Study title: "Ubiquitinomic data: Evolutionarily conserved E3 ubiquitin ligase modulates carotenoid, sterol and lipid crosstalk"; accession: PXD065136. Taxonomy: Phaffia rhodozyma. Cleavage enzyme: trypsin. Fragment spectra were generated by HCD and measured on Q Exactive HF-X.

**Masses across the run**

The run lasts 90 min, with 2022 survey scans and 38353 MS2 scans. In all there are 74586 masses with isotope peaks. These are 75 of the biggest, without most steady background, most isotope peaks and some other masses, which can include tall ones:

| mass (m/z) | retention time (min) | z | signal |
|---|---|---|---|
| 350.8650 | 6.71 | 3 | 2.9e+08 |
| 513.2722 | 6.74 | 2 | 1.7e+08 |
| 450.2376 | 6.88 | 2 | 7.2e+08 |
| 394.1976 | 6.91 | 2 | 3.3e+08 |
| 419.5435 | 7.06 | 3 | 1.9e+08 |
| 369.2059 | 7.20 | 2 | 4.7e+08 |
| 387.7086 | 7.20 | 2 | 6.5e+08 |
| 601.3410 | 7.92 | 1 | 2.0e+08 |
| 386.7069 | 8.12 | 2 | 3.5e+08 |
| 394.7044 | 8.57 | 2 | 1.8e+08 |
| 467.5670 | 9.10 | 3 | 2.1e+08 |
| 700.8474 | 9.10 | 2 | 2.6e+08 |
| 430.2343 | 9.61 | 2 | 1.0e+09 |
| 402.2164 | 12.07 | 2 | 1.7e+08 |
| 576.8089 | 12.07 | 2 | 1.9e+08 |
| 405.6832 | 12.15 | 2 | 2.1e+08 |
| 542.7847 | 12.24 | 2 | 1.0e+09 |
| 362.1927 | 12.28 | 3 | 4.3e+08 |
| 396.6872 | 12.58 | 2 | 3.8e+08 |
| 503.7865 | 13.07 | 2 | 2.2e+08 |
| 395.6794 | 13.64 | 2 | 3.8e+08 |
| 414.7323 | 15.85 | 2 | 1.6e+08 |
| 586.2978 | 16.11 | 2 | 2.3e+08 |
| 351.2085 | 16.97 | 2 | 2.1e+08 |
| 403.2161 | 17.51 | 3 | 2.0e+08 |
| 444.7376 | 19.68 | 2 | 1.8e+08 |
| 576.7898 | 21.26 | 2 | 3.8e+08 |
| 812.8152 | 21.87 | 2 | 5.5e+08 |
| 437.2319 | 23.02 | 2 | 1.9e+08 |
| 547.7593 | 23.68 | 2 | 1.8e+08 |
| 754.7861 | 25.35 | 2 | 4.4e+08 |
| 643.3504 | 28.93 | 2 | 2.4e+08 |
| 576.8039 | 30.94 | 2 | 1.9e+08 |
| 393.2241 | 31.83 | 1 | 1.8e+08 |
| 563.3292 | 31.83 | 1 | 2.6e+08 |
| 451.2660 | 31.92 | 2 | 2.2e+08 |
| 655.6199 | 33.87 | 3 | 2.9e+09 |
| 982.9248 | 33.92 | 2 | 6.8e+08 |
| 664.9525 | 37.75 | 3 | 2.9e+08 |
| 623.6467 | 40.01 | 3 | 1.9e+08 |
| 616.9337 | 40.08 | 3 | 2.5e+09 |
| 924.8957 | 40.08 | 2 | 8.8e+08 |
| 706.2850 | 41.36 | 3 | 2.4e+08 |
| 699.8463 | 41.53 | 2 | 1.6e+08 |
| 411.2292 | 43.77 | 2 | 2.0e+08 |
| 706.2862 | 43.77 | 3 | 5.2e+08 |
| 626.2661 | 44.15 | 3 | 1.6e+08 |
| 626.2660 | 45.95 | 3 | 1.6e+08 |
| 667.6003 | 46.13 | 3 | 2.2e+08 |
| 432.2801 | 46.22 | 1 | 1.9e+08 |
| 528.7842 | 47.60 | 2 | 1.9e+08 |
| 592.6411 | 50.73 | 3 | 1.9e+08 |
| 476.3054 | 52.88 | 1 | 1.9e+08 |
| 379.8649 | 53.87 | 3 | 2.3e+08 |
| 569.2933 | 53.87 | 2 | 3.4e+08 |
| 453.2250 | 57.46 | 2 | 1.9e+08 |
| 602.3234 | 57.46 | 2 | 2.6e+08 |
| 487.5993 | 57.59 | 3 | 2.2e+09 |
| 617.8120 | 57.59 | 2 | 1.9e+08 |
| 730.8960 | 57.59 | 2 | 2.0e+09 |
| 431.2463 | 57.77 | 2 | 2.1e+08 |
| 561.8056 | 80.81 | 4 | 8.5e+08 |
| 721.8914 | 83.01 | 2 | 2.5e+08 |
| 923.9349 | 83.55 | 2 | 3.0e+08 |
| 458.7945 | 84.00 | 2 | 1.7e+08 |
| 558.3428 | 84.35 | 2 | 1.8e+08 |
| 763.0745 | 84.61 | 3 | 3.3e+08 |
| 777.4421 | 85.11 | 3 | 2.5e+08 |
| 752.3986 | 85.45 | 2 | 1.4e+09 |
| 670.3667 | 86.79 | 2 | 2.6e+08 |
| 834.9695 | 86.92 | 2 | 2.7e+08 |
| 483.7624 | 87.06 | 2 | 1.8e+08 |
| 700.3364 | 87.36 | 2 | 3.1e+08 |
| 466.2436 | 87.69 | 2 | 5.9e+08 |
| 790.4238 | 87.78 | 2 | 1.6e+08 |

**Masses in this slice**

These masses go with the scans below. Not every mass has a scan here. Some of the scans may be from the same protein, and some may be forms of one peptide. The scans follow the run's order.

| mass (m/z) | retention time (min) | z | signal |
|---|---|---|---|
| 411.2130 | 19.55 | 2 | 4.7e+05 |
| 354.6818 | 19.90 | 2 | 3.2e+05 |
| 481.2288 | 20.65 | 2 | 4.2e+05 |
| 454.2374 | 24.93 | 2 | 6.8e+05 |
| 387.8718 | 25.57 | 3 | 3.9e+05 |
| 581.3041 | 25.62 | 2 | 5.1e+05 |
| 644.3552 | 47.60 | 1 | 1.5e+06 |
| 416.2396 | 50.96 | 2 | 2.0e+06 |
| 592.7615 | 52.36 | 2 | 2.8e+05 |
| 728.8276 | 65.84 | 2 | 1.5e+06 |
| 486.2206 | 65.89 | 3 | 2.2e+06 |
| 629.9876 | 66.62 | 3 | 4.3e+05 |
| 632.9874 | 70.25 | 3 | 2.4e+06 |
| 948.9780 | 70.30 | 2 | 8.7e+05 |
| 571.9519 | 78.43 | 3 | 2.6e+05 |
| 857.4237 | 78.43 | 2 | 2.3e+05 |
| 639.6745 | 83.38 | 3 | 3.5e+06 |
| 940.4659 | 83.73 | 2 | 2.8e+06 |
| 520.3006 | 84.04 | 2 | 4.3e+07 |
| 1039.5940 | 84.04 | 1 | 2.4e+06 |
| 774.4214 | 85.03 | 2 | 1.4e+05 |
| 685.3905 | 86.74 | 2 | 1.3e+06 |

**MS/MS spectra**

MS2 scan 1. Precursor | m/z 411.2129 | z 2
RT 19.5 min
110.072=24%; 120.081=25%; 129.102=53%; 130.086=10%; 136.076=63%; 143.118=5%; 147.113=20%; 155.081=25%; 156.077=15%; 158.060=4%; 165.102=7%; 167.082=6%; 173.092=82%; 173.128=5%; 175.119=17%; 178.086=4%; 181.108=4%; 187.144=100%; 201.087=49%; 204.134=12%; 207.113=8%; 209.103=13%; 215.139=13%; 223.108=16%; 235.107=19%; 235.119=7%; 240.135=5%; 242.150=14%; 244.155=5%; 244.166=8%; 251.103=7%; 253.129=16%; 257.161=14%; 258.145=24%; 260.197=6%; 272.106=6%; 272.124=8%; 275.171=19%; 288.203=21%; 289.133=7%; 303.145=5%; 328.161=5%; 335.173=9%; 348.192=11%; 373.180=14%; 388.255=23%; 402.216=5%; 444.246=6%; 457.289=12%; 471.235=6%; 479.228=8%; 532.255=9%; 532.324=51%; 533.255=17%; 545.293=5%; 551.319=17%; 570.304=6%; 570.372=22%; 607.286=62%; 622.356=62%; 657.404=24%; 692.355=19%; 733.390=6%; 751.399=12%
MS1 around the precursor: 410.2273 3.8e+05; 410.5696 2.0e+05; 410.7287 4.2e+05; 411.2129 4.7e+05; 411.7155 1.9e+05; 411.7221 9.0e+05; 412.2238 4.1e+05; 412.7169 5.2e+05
Marked peaks:
y1-H2O	129.102
y1-NH3	130.086
y1	147.113
a2	187.144
y2	204.134
b2	215.139
internal LGA	242.150
a3	244.166
y3	335.173
y5	479.228
y6-H2O	532.255
y7	607.286
Sequences that fit:
  TLGAGSMGK [almost certain]
Protein: non-specific serine/threonine protein kinase (A0A0F7SIZ0, Phaffia rhodozyma)

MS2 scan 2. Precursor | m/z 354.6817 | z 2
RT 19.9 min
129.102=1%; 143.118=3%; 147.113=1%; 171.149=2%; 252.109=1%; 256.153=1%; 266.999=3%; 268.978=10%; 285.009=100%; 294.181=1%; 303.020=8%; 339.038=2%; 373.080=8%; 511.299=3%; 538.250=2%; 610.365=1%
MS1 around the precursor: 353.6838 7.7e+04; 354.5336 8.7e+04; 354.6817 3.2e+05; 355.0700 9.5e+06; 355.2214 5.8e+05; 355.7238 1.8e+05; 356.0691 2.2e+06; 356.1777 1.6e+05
Marked peaks: none
Sequences that fit: none found

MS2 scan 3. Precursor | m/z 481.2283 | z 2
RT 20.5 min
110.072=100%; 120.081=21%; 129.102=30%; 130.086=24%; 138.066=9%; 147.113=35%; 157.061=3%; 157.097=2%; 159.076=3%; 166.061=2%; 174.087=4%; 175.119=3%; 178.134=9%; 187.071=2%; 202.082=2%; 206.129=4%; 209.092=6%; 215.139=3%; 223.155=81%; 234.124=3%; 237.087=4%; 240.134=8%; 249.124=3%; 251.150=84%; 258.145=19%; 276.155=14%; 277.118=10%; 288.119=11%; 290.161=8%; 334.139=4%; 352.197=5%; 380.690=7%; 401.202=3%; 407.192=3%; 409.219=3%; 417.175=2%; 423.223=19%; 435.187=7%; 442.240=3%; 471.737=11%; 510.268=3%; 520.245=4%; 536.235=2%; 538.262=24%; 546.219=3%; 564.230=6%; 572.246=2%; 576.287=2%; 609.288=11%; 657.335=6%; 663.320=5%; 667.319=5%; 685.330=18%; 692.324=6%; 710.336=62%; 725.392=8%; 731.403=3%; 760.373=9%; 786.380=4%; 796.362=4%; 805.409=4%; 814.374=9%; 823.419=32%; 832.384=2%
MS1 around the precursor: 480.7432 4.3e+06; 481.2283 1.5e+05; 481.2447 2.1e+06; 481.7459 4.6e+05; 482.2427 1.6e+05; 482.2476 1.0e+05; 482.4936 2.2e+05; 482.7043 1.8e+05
Marked peaks:
a2	174.087
y1	175.119
b2	202.082
y6²⁺	380.690
y4	576.287
y5	663.320
y6	760.373
Sequences that fit:
  NSPSSQWR [about even]
Protein: Rna-binding domain-containing protein (A0A0F7ST19, Phaffia rhodozyma), if the peptide is right
Further peaks fit a co-eluting peptide: HLTGEFEK [z=2] - y1 147.113, b2 251.150, y2 276.155, b3 352.197, b4 409.219, y3 423.223, b5 538.262, y5 609.288, b6 685.330, y6 710.336, b7 814.374, y7 823.419

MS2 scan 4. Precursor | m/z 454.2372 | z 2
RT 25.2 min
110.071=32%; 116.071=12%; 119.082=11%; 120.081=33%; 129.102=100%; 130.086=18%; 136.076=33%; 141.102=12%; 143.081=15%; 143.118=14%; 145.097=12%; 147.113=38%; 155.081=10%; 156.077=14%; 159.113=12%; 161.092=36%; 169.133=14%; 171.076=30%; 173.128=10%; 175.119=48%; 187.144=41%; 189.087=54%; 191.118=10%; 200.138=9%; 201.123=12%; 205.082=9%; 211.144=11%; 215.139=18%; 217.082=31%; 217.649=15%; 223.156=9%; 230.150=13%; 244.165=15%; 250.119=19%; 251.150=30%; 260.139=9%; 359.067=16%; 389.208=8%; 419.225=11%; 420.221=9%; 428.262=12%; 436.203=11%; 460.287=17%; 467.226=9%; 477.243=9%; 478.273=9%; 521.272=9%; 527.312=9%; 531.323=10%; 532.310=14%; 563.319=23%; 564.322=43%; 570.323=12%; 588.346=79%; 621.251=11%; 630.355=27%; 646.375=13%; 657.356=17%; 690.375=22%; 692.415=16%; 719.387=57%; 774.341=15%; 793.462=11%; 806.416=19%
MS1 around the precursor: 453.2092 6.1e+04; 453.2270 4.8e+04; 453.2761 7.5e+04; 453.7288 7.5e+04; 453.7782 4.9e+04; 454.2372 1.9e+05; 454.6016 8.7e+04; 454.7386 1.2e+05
Marked peaks:
a2	161.092
b2-H2O	171.076
y1	175.119
b2	189.087
y4	460.287
y5	531.323
y6	588.346
y7	719.387
y8	806.416
Sequences that fit:
  TSMGASVVR [almost certain]
Protein: non-specific serine/threonine protein kinase (A0A0F7SIZ0, Phaffia rhodozyma)

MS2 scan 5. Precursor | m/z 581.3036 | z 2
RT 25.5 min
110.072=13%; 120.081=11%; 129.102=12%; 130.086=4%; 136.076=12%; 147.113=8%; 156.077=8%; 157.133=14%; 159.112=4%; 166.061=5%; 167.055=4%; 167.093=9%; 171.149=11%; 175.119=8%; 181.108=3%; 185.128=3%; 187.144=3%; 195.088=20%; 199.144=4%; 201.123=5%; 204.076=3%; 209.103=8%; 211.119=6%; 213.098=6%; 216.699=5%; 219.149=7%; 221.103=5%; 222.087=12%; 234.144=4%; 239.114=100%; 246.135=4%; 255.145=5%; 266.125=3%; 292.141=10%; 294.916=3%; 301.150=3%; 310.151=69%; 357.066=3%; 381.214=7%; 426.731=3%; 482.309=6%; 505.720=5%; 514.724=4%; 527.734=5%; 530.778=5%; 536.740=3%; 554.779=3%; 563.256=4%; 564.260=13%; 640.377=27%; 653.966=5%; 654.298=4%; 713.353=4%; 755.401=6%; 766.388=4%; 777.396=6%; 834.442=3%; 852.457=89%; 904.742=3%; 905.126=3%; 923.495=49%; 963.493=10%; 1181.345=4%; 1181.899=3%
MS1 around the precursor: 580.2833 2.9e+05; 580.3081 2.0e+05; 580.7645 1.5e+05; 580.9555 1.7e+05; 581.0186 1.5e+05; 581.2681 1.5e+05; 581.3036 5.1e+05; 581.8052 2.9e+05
Marked peaks:
imm. H	110.072
y1	175.119
internal HA-CO	181.108
internal HA	209.103
a2	211.119
b2-H2O	221.103
b2	239.114
y2-NH3	255.145
b3-H2O	292.141
b3	310.151
y8²⁺	426.731
y4	482.309
y10²⁺	530.778
y6	640.377
y7	755.401
y8-H2O	834.442
y8	852.457
y9	923.495
Sequences that fit:
  THAPDGTPLPR [almost certain]
Protein: non-specific serine/threonine protein kinase (A0A0F7SIZ0, Phaffia rhodozyma)

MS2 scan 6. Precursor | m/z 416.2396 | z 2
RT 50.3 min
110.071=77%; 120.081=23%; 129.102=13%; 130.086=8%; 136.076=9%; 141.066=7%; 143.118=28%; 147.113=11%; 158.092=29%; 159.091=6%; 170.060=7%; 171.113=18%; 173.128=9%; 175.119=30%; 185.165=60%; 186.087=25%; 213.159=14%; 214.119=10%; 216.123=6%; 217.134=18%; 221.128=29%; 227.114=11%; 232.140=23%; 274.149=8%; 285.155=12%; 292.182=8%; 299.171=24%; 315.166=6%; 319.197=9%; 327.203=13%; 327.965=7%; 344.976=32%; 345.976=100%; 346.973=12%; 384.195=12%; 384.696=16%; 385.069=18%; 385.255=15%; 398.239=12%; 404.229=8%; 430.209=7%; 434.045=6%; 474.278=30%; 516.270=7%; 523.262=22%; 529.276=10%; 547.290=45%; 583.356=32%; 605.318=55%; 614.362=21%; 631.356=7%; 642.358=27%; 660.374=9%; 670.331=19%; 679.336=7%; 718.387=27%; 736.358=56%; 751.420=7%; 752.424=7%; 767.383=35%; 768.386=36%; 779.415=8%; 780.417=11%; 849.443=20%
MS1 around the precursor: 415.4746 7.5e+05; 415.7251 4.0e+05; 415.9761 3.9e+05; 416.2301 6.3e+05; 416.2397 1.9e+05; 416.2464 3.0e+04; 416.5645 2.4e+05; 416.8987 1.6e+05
Marked peaks:
y1-H2O	129.102
y1-NH3	130.086
y1	147.113
imm. W	159.091
a2	173.128
y3	404.229
y5	631.356
y6	718.387
Sequences that fit:
  ISVQWAK [more likely than not]
Protein: Rna-binding domain-containing protein (A0A0F7ST19, Phaffia rhodozyma), if the peptide is right
Further peaks fit a co-eluting peptide: ISRPTSLHPFNAYR [z=4] - y1 175.119, y4 523.262, b6 642.358, y5 670.331, y6 767.383

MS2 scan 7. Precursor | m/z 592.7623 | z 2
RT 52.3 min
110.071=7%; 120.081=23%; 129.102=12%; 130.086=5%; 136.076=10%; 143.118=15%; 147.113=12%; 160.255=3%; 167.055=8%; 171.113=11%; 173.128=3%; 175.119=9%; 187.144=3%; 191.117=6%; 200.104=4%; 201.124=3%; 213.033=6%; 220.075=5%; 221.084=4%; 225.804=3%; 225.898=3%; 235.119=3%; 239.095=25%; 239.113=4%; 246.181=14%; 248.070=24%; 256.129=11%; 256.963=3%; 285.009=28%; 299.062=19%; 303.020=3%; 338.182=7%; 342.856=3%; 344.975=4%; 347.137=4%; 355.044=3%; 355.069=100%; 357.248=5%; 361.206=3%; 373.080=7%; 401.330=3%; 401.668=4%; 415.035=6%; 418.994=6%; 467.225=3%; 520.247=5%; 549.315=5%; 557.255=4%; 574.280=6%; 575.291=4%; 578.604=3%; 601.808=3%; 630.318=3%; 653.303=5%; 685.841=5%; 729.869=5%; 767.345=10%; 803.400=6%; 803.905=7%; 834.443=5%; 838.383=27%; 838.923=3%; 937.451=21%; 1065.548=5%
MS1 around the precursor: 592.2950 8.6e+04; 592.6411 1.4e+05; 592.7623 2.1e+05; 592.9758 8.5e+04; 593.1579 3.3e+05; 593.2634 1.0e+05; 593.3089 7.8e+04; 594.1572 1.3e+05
Marked peaks:
imm. Y	136.076
y1	175.119
a2	220.075
b2	248.070
y2	338.182
b3	347.137
y3	467.225
y4	653.303
y5	767.345
y6	838.383
y7	937.451
Sequences that fit:
  SC(+57.02)VANWEYR [almost certain]
Protein: non-specific serine/threonine protein kinase (A0A0F7SIZ0, Phaffia rhodozyma)

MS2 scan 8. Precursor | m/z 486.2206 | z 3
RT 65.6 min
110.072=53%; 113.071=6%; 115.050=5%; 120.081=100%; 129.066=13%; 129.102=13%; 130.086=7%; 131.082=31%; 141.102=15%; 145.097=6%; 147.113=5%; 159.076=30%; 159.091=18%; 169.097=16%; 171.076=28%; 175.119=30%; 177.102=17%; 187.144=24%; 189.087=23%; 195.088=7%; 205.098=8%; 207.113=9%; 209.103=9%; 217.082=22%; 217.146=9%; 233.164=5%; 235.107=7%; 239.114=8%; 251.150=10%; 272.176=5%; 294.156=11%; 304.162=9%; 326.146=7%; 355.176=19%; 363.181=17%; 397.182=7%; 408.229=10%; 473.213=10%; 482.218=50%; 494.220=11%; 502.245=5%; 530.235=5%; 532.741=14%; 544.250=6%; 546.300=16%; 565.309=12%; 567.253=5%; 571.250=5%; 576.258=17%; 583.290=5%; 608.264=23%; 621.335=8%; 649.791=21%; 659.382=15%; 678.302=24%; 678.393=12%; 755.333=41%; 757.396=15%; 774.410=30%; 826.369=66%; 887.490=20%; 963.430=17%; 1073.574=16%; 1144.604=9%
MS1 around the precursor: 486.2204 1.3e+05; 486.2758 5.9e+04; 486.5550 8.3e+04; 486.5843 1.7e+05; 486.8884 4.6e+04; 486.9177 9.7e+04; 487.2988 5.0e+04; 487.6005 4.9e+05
Marked peaks:
imm. H	110.072
imm. F	120.081
a2	131.082
b2	159.076
internal ST-H2O	171.076
y1	175.119
internal GF-CO	177.102
internal ST	189.087
internal GF	205.098
internal FS-CO	207.113
internal HA	209.103
internal FS	235.107
internal TH	239.114
internal STH	326.146
y3	363.181
internal STHA	397.182
b9-H2O²⁺	473.213
b9²⁺	482.218
b5	494.220
y9²⁺	532.741
y5	608.264
y11²⁺	649.791
y12²⁺	678.302
y6	755.333
y7	826.369
b9	963.430
Sequences that fit:
  TGFSTHAFNMGMR [almost certain]
Protein: Immunoglobulin-like fold (A0A0F7SU24, Phaffia rhodozyma)

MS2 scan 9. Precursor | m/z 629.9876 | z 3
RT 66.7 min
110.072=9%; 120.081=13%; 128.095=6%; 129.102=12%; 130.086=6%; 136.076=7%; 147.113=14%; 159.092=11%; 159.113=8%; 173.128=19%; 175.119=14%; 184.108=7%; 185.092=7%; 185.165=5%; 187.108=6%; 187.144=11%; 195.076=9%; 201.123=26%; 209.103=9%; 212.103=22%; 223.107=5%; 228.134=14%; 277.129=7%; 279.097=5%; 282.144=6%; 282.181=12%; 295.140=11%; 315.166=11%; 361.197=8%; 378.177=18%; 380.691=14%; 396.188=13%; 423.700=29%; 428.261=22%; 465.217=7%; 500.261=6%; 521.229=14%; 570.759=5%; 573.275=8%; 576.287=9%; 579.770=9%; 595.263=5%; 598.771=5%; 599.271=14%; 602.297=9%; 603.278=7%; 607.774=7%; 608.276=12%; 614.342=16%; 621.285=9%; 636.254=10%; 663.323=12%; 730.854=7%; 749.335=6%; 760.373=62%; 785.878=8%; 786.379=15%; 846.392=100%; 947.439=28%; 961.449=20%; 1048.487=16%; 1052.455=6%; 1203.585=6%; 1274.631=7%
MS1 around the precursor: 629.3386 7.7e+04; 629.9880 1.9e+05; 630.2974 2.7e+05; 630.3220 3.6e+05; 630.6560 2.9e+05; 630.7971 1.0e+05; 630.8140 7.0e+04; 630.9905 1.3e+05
Marked peaks:
imm. W	159.092
a2	173.128
y1	175.119
b2	201.123
b3-H2O	282.181
internal SVQ	315.166
y2	361.197
y6²⁺	380.691
internal WAK(+114.04)	500.261
y4	576.287
y9²⁺	602.297
y5	663.323
y11²⁺	730.854
y6	760.373
y12-H2O²⁺	785.878
y12-H2O²⁺+i	786.379
y8	961.449
y9	1203.585
y10	1274.631
Sequences that fit:
  ISVQWAK(+114.04)NSPSSQWR [almost certain]
Protein: Rna-binding domain-containing protein (A0A0F7ST19, Phaffia rhodozyma)
Further peaks fit a co-eluting peptide: NPTTPLDC(+57.02)WR [z=2] - b2 212.103, y3 521.229, y4 636.254, y5 749.335, y6 846.392, y7 947.439, y8 1048.487

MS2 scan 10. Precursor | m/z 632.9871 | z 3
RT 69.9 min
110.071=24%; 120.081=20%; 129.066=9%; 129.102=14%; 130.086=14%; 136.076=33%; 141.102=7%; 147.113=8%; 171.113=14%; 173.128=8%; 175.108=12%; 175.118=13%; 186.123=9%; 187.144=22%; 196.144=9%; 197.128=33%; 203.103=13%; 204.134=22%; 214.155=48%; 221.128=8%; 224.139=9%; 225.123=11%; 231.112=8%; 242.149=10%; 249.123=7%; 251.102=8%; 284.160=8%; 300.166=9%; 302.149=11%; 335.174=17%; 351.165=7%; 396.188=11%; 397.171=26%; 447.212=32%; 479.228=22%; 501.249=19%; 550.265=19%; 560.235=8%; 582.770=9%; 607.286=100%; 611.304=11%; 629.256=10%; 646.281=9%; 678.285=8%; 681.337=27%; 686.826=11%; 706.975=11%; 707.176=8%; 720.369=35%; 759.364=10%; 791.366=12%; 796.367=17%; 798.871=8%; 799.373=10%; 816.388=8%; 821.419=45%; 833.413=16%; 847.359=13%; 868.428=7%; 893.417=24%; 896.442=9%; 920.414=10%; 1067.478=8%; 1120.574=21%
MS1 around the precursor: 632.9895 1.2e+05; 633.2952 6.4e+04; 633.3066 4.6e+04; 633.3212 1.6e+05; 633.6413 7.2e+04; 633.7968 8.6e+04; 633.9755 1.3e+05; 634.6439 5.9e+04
Compared with scan 1, this peptide measures about 1075.53 Da heavier. Shared peaks include that scan's y1, y2, y3, y5 and y7.
Marked peaks:
internal GA	129.066
y1-H2O	129.102
y1-NH3	130.086
imm. Y	136.076
y1	147.113
internal IG	171.113
y2-H2O	186.123
y2	204.134
a2	214.155
b2-H2O	224.139
b2-NH3	225.123
y5-H2O²⁺	231.112
b2	242.149
internal YS	251.102
internal GK(+114.04)	300.166
y3	335.174
b4-H2O	396.188
b4-NH3	397.171
y5	479.228
y6	550.265
b5-NH3	560.235
y7	607.286
b6-H2O	646.281
y8	720.369
b7-H2O	759.364
b8-H2O	816.388
y9	821.419
y11	1120.574
Sequences that fit:
  QIGDYSLGK(+114.04)TLGAGSMGK [almost certain]
Protein: non-specific serine/threonine protein kinase (A0A0F7SIZ0, Phaffia rhodozyma)

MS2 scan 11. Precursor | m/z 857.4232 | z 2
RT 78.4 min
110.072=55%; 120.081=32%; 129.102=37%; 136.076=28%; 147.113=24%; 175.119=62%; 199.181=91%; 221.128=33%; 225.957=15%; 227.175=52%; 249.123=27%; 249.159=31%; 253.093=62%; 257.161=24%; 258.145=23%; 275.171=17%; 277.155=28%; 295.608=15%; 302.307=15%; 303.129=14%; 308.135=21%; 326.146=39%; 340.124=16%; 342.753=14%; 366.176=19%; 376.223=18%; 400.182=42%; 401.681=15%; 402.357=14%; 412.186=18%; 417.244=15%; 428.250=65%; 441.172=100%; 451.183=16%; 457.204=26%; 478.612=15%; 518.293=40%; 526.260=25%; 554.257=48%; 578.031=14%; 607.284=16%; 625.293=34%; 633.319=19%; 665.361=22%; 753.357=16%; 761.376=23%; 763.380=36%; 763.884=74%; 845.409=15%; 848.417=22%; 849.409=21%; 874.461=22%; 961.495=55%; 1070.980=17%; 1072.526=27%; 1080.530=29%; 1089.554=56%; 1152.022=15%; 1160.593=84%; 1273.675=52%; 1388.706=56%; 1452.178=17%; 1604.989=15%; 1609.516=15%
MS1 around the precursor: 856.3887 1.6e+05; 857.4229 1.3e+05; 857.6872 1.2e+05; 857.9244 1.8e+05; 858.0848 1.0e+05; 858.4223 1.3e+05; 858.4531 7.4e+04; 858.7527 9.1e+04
Marked peaks:
imm. H	110.072
y1	175.119
internal HD	253.093
b3-H2O	308.135
b3	326.146
internal SHD	340.124
internal HDL	366.176
b8-NH3²⁺	412.186
y3	417.244
b4	441.172
y4	518.293
a5	526.260
b5	554.257
b6-H2O	607.284
b6	625.293
y5	633.319
b7	753.357
y6	761.376
y13²⁺	763.380
prec-H2O²⁺	848.417
y7	874.461
y8	961.495
y9-NH3	1072.526
y9	1089.554
y10	1160.593
y11	1273.675
y12	1388.706
Sequences that fit:
  TSHDLAQSLQDTLER [almost certain]
Protein: Mitochondrial Fe2 transporter MMT1 and related transporters (Cation diffusion facilitator superfamily) (A0A0F7SLM5, Phaffia rhodozyma)

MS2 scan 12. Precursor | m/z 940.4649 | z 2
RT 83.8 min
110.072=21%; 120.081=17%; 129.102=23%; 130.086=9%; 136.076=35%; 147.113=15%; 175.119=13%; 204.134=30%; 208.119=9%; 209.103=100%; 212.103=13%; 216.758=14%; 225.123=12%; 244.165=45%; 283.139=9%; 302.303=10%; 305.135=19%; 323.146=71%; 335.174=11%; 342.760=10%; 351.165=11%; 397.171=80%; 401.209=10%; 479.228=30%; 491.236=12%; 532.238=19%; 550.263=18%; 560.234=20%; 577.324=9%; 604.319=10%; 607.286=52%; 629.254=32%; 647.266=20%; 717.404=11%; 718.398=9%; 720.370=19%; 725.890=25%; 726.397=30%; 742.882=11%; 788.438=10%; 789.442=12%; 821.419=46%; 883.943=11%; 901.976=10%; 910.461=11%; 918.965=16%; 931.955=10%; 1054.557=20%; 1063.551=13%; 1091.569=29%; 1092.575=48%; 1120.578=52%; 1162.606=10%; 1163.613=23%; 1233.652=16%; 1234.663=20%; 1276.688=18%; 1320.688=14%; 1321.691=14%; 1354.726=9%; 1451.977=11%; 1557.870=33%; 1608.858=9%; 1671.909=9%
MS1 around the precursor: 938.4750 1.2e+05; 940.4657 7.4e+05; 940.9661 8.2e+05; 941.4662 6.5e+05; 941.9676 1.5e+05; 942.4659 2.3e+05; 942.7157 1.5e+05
Against scan 10, this peptide measures about 17.02 Da lighter. The peaks in common include scan 10's y2, y3, y5, y6, y7, y8, y9 and y11. Shifted by that mass: scan 10's b2 to 225.123.
Marked peaks:
y1-H2O	129.102
y1-NH3	130.086
imm. Y	136.076
y1	147.113
y2	204.134
b2	225.123
y3	335.174
b4	397.171
y5	479.228
a5	532.238
y6	550.263
b5	560.234
y7	607.286
b6-H2O	629.254
b6	647.266
y8	720.370
y9	821.419
prec-NH3²⁺	931.955
y10	1063.551
y11	1120.578
y12	1233.652
y12+i	1234.663
y13	1320.688
y13+i	1321.691
Sequences that fit:
  (-17.03)-QIGDYSLGK(+114.04)TLGAGSMGK [almost certain]
Protein: non-specific serine/threonine protein kinase (A0A0F7SIZ0, Phaffia rhodozyma)

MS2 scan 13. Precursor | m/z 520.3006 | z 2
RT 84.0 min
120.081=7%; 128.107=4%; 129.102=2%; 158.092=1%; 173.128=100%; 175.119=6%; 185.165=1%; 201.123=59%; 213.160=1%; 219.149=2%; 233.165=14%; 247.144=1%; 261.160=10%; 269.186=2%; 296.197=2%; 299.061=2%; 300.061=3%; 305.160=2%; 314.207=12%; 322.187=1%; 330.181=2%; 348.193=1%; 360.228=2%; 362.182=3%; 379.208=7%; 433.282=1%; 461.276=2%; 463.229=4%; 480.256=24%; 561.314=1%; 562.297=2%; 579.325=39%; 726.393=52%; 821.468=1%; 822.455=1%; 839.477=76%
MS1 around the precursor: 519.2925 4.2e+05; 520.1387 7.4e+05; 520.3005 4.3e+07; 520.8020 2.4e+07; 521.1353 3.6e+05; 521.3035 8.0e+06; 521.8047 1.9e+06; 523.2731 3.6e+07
Marked peaks:
imm. F	120.081
y1-NH3	158.092
a2	173.128
y1	175.119
internal VL-CO	185.165
b2	201.123
internal VL	213.160
internal FV-CO	219.149
internal LF-CO	233.165
internal FV	247.144
internal LF	261.160
b3-H2O	296.197
y2-NH3	305.160
b3	314.207
y2	322.187
internal FVT-H2O	330.181
internal FVT	348.193
internal VLF	360.228
y3-NH3	362.182
y3	379.208
a4	433.282
b4	461.276
y4-NH3	463.229
y4	480.256
y5-H2O	561.314
y5-NH3	562.297
y5	579.325
y6	726.393
y7-H2O	821.468
y7-NH3	822.455
y7	839.477
Sequences that fit:
  TVLFVTGFR [almost certain]
Protein: Rna-binding domain-containing protein (A0A0F7ST19, Phaffia rhodozyma)

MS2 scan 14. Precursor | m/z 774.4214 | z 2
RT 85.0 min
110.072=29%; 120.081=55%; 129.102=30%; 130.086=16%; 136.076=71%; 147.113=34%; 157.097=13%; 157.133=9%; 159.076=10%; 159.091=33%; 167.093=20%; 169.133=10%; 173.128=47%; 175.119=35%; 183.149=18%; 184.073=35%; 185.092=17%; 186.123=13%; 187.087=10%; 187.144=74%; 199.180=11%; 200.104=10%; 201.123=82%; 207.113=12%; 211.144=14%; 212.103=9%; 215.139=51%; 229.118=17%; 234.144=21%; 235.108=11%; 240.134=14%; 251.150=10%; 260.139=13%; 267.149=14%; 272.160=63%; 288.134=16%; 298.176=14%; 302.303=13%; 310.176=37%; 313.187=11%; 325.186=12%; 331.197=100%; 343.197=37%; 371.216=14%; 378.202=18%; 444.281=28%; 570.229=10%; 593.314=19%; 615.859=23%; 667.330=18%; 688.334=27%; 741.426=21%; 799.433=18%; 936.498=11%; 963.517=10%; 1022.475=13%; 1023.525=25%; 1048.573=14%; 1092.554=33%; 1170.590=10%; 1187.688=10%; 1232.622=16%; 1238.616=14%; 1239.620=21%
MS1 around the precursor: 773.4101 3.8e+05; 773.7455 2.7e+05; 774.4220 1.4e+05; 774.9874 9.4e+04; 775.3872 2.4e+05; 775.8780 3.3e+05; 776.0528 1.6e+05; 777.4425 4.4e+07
Marked peaks:
y1-H2O	129.102
y1-NH3	130.086
imm. Y	136.076
y1	147.113
a2	173.128
b2	201.123
y2	234.144
b3	272.160
internal LPS	298.176
y3-H2O	313.187
b4-H2O	325.186
y3	331.197
b4	343.197
y4	444.281
y8	963.517
y9	1092.554
Sequences that fit:
  SLAAIEQDYLLPSK [almost certain]
Protein: 26S proteasome regulatory complex, subunit RPN7/PSMD6 (A0A0F7SHX0, Phaffia rhodozyma)

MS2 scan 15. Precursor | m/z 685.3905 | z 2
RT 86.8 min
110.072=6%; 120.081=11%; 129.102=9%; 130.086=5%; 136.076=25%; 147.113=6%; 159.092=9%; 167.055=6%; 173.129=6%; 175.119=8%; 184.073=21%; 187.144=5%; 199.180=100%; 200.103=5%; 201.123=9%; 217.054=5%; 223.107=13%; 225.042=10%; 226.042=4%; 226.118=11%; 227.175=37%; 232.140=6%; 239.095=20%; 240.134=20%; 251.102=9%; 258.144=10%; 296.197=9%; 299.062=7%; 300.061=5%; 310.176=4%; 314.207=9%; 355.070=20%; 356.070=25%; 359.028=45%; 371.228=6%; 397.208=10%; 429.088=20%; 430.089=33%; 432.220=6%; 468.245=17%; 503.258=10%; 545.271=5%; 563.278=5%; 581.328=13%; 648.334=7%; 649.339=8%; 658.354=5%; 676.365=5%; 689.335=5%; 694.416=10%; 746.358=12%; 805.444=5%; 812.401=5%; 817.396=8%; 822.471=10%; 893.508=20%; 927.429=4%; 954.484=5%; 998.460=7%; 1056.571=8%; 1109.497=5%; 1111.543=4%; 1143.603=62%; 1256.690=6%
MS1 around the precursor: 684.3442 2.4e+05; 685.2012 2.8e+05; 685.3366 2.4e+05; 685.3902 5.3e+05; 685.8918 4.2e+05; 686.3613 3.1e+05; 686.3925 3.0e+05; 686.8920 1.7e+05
Marked peaks:
y1-H2O	129.102
y1-NH3	130.086
imm. Y	136.076
y1	147.113
internal IS-CO	173.129
a2	199.180
internal AQ	200.103
internal IS	201.123
internal SY-CO	223.107
b2	227.175
internal SY	251.102
b3-H2O	296.197
y2	310.176
b3	314.207
y3	397.208
y4	468.245
y5	581.328
b6-H2O	658.354
b6	676.365
y6	694.416
y7-NH3	805.444
y7	822.471
y8	893.508
y9	1056.571
y10	1143.603
y11	1256.690
Sequences that fit:
  IISYAQLLASYK [almost certain]
Protein: 26S proteasome regulatory complex, subunit RPN7/PSMD6 (A0A0F7SHX0, Phaffia rhodozyma)

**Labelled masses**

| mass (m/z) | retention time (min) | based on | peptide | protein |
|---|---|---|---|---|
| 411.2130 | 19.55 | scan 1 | TLGAGSMGK | non-specific serine/threonine protein kinase (A0A0F7SIZ0) |
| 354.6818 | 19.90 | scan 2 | not assigned | - |
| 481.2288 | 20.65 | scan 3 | NSPSSQWR (only a guess) | Rna-binding domain-containing protein (A0A0F7ST19), if the peptide is right |
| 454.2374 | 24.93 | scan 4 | TSMGASVVR | non-specific serine/threonine protein kinase (A0A0F7SIZ0) |
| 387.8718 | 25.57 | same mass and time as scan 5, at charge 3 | THAPDGTPLPR | non-specific serine/threonine protein kinase (A0A0F7SIZ0) |
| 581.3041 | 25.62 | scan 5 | THAPDGTPLPR | non-specific serine/threonine protein kinase (A0A0F7SIZ0) |
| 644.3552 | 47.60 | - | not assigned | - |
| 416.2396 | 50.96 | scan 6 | ISVQWAK (uncertain) | Rna-binding domain-containing protein (A0A0F7ST19), if the peptide is right |
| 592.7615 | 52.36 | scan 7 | SC(+57.02)VANWEYR | non-specific serine/threonine protein kinase (A0A0F7SIZ0) |
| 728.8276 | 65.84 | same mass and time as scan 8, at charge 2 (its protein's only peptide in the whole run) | TGFSTHAFNMGMR | Immunoglobulin-like fold (A0A0F7SU24) (rests on one peptide) |
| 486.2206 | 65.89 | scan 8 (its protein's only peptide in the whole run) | TGFSTHAFNMGMR | Immunoglobulin-like fold (A0A0F7SU24) (rests on one peptide) |
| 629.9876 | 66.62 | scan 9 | ISVQWAK(+114.04)NSPSSQWR | Rna-binding domain-containing protein (A0A0F7ST19) |
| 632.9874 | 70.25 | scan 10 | QIGDYSLGK(+114.04)TLGAGSMGK | non-specific serine/threonine protein kinase (A0A0F7SIZ0) |
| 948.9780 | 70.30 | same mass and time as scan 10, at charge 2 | QIGDYSLGK(+114.04)TLGAGSMGK | non-specific serine/threonine protein kinase (A0A0F7SIZ0) |
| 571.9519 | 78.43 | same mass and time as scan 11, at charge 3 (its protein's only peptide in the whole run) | TSHDLAQSLQDTLER | Mitochondrial Fe2 transporter MMT1 and related transporters (Cation diffusion facilitator superfamily) (A0A0F7SLM5) (rests on one peptide) |
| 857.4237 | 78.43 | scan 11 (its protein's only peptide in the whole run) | TSHDLAQSLQDTLER | Mitochondrial Fe2 transporter MMT1 and related transporters (Cation diffusion facilitator superfamily) (A0A0F7SLM5) (rests on one peptide) |
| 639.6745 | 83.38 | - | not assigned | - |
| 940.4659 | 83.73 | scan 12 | (-17.03)-QIGDYSLGK(+114.04)TLGAGSMGK | non-specific serine/threonine protein kinase (A0A0F7SIZ0) |
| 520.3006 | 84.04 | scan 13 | TVLFVTGFR | Rna-binding domain-containing protein (A0A0F7ST19) |
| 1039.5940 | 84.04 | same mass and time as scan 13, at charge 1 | TVLFVTGFR | Rna-binding domain-containing protein (A0A0F7ST19) |
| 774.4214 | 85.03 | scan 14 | SLAAIEQDYLLPSK | 26S proteasome regulatory complex, subunit RPN7/PSMD6 (A0A0F7SHX0) |
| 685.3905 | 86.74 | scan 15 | IISYAQLLASYK | 26S proteasome regulatory complex, subunit RPN7/PSMD6 (A0A0F7SHX0) |

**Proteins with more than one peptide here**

- Scans 1, 4, 5, 7, 10 and 12: 5 peptides of non-specific serine/threonine protein kinase (A0A0F7SIZ0, Phaffia rhodozyma). These scans cover residues 429-446, 483-493, 780-788 and 1240-1248 of its 1570 residues.
- Scans 9 and 13: 2 peptides of Rna-binding domain-containing protein (A0A0F7ST19, Phaffia rhodozyma). These scans cover residues 38-46 and 108-122 of its 252 residues. Scans 3 and 6 may belong here too.
- Scans 14 and 15: 2 peptides of 26S proteasome regulatory complex, subunit RPN7/PSMD6 (A0A0F7SHX0, Phaffia rhodozyma). These scans cover residues 278-291 and 306-317 of its 393 residues.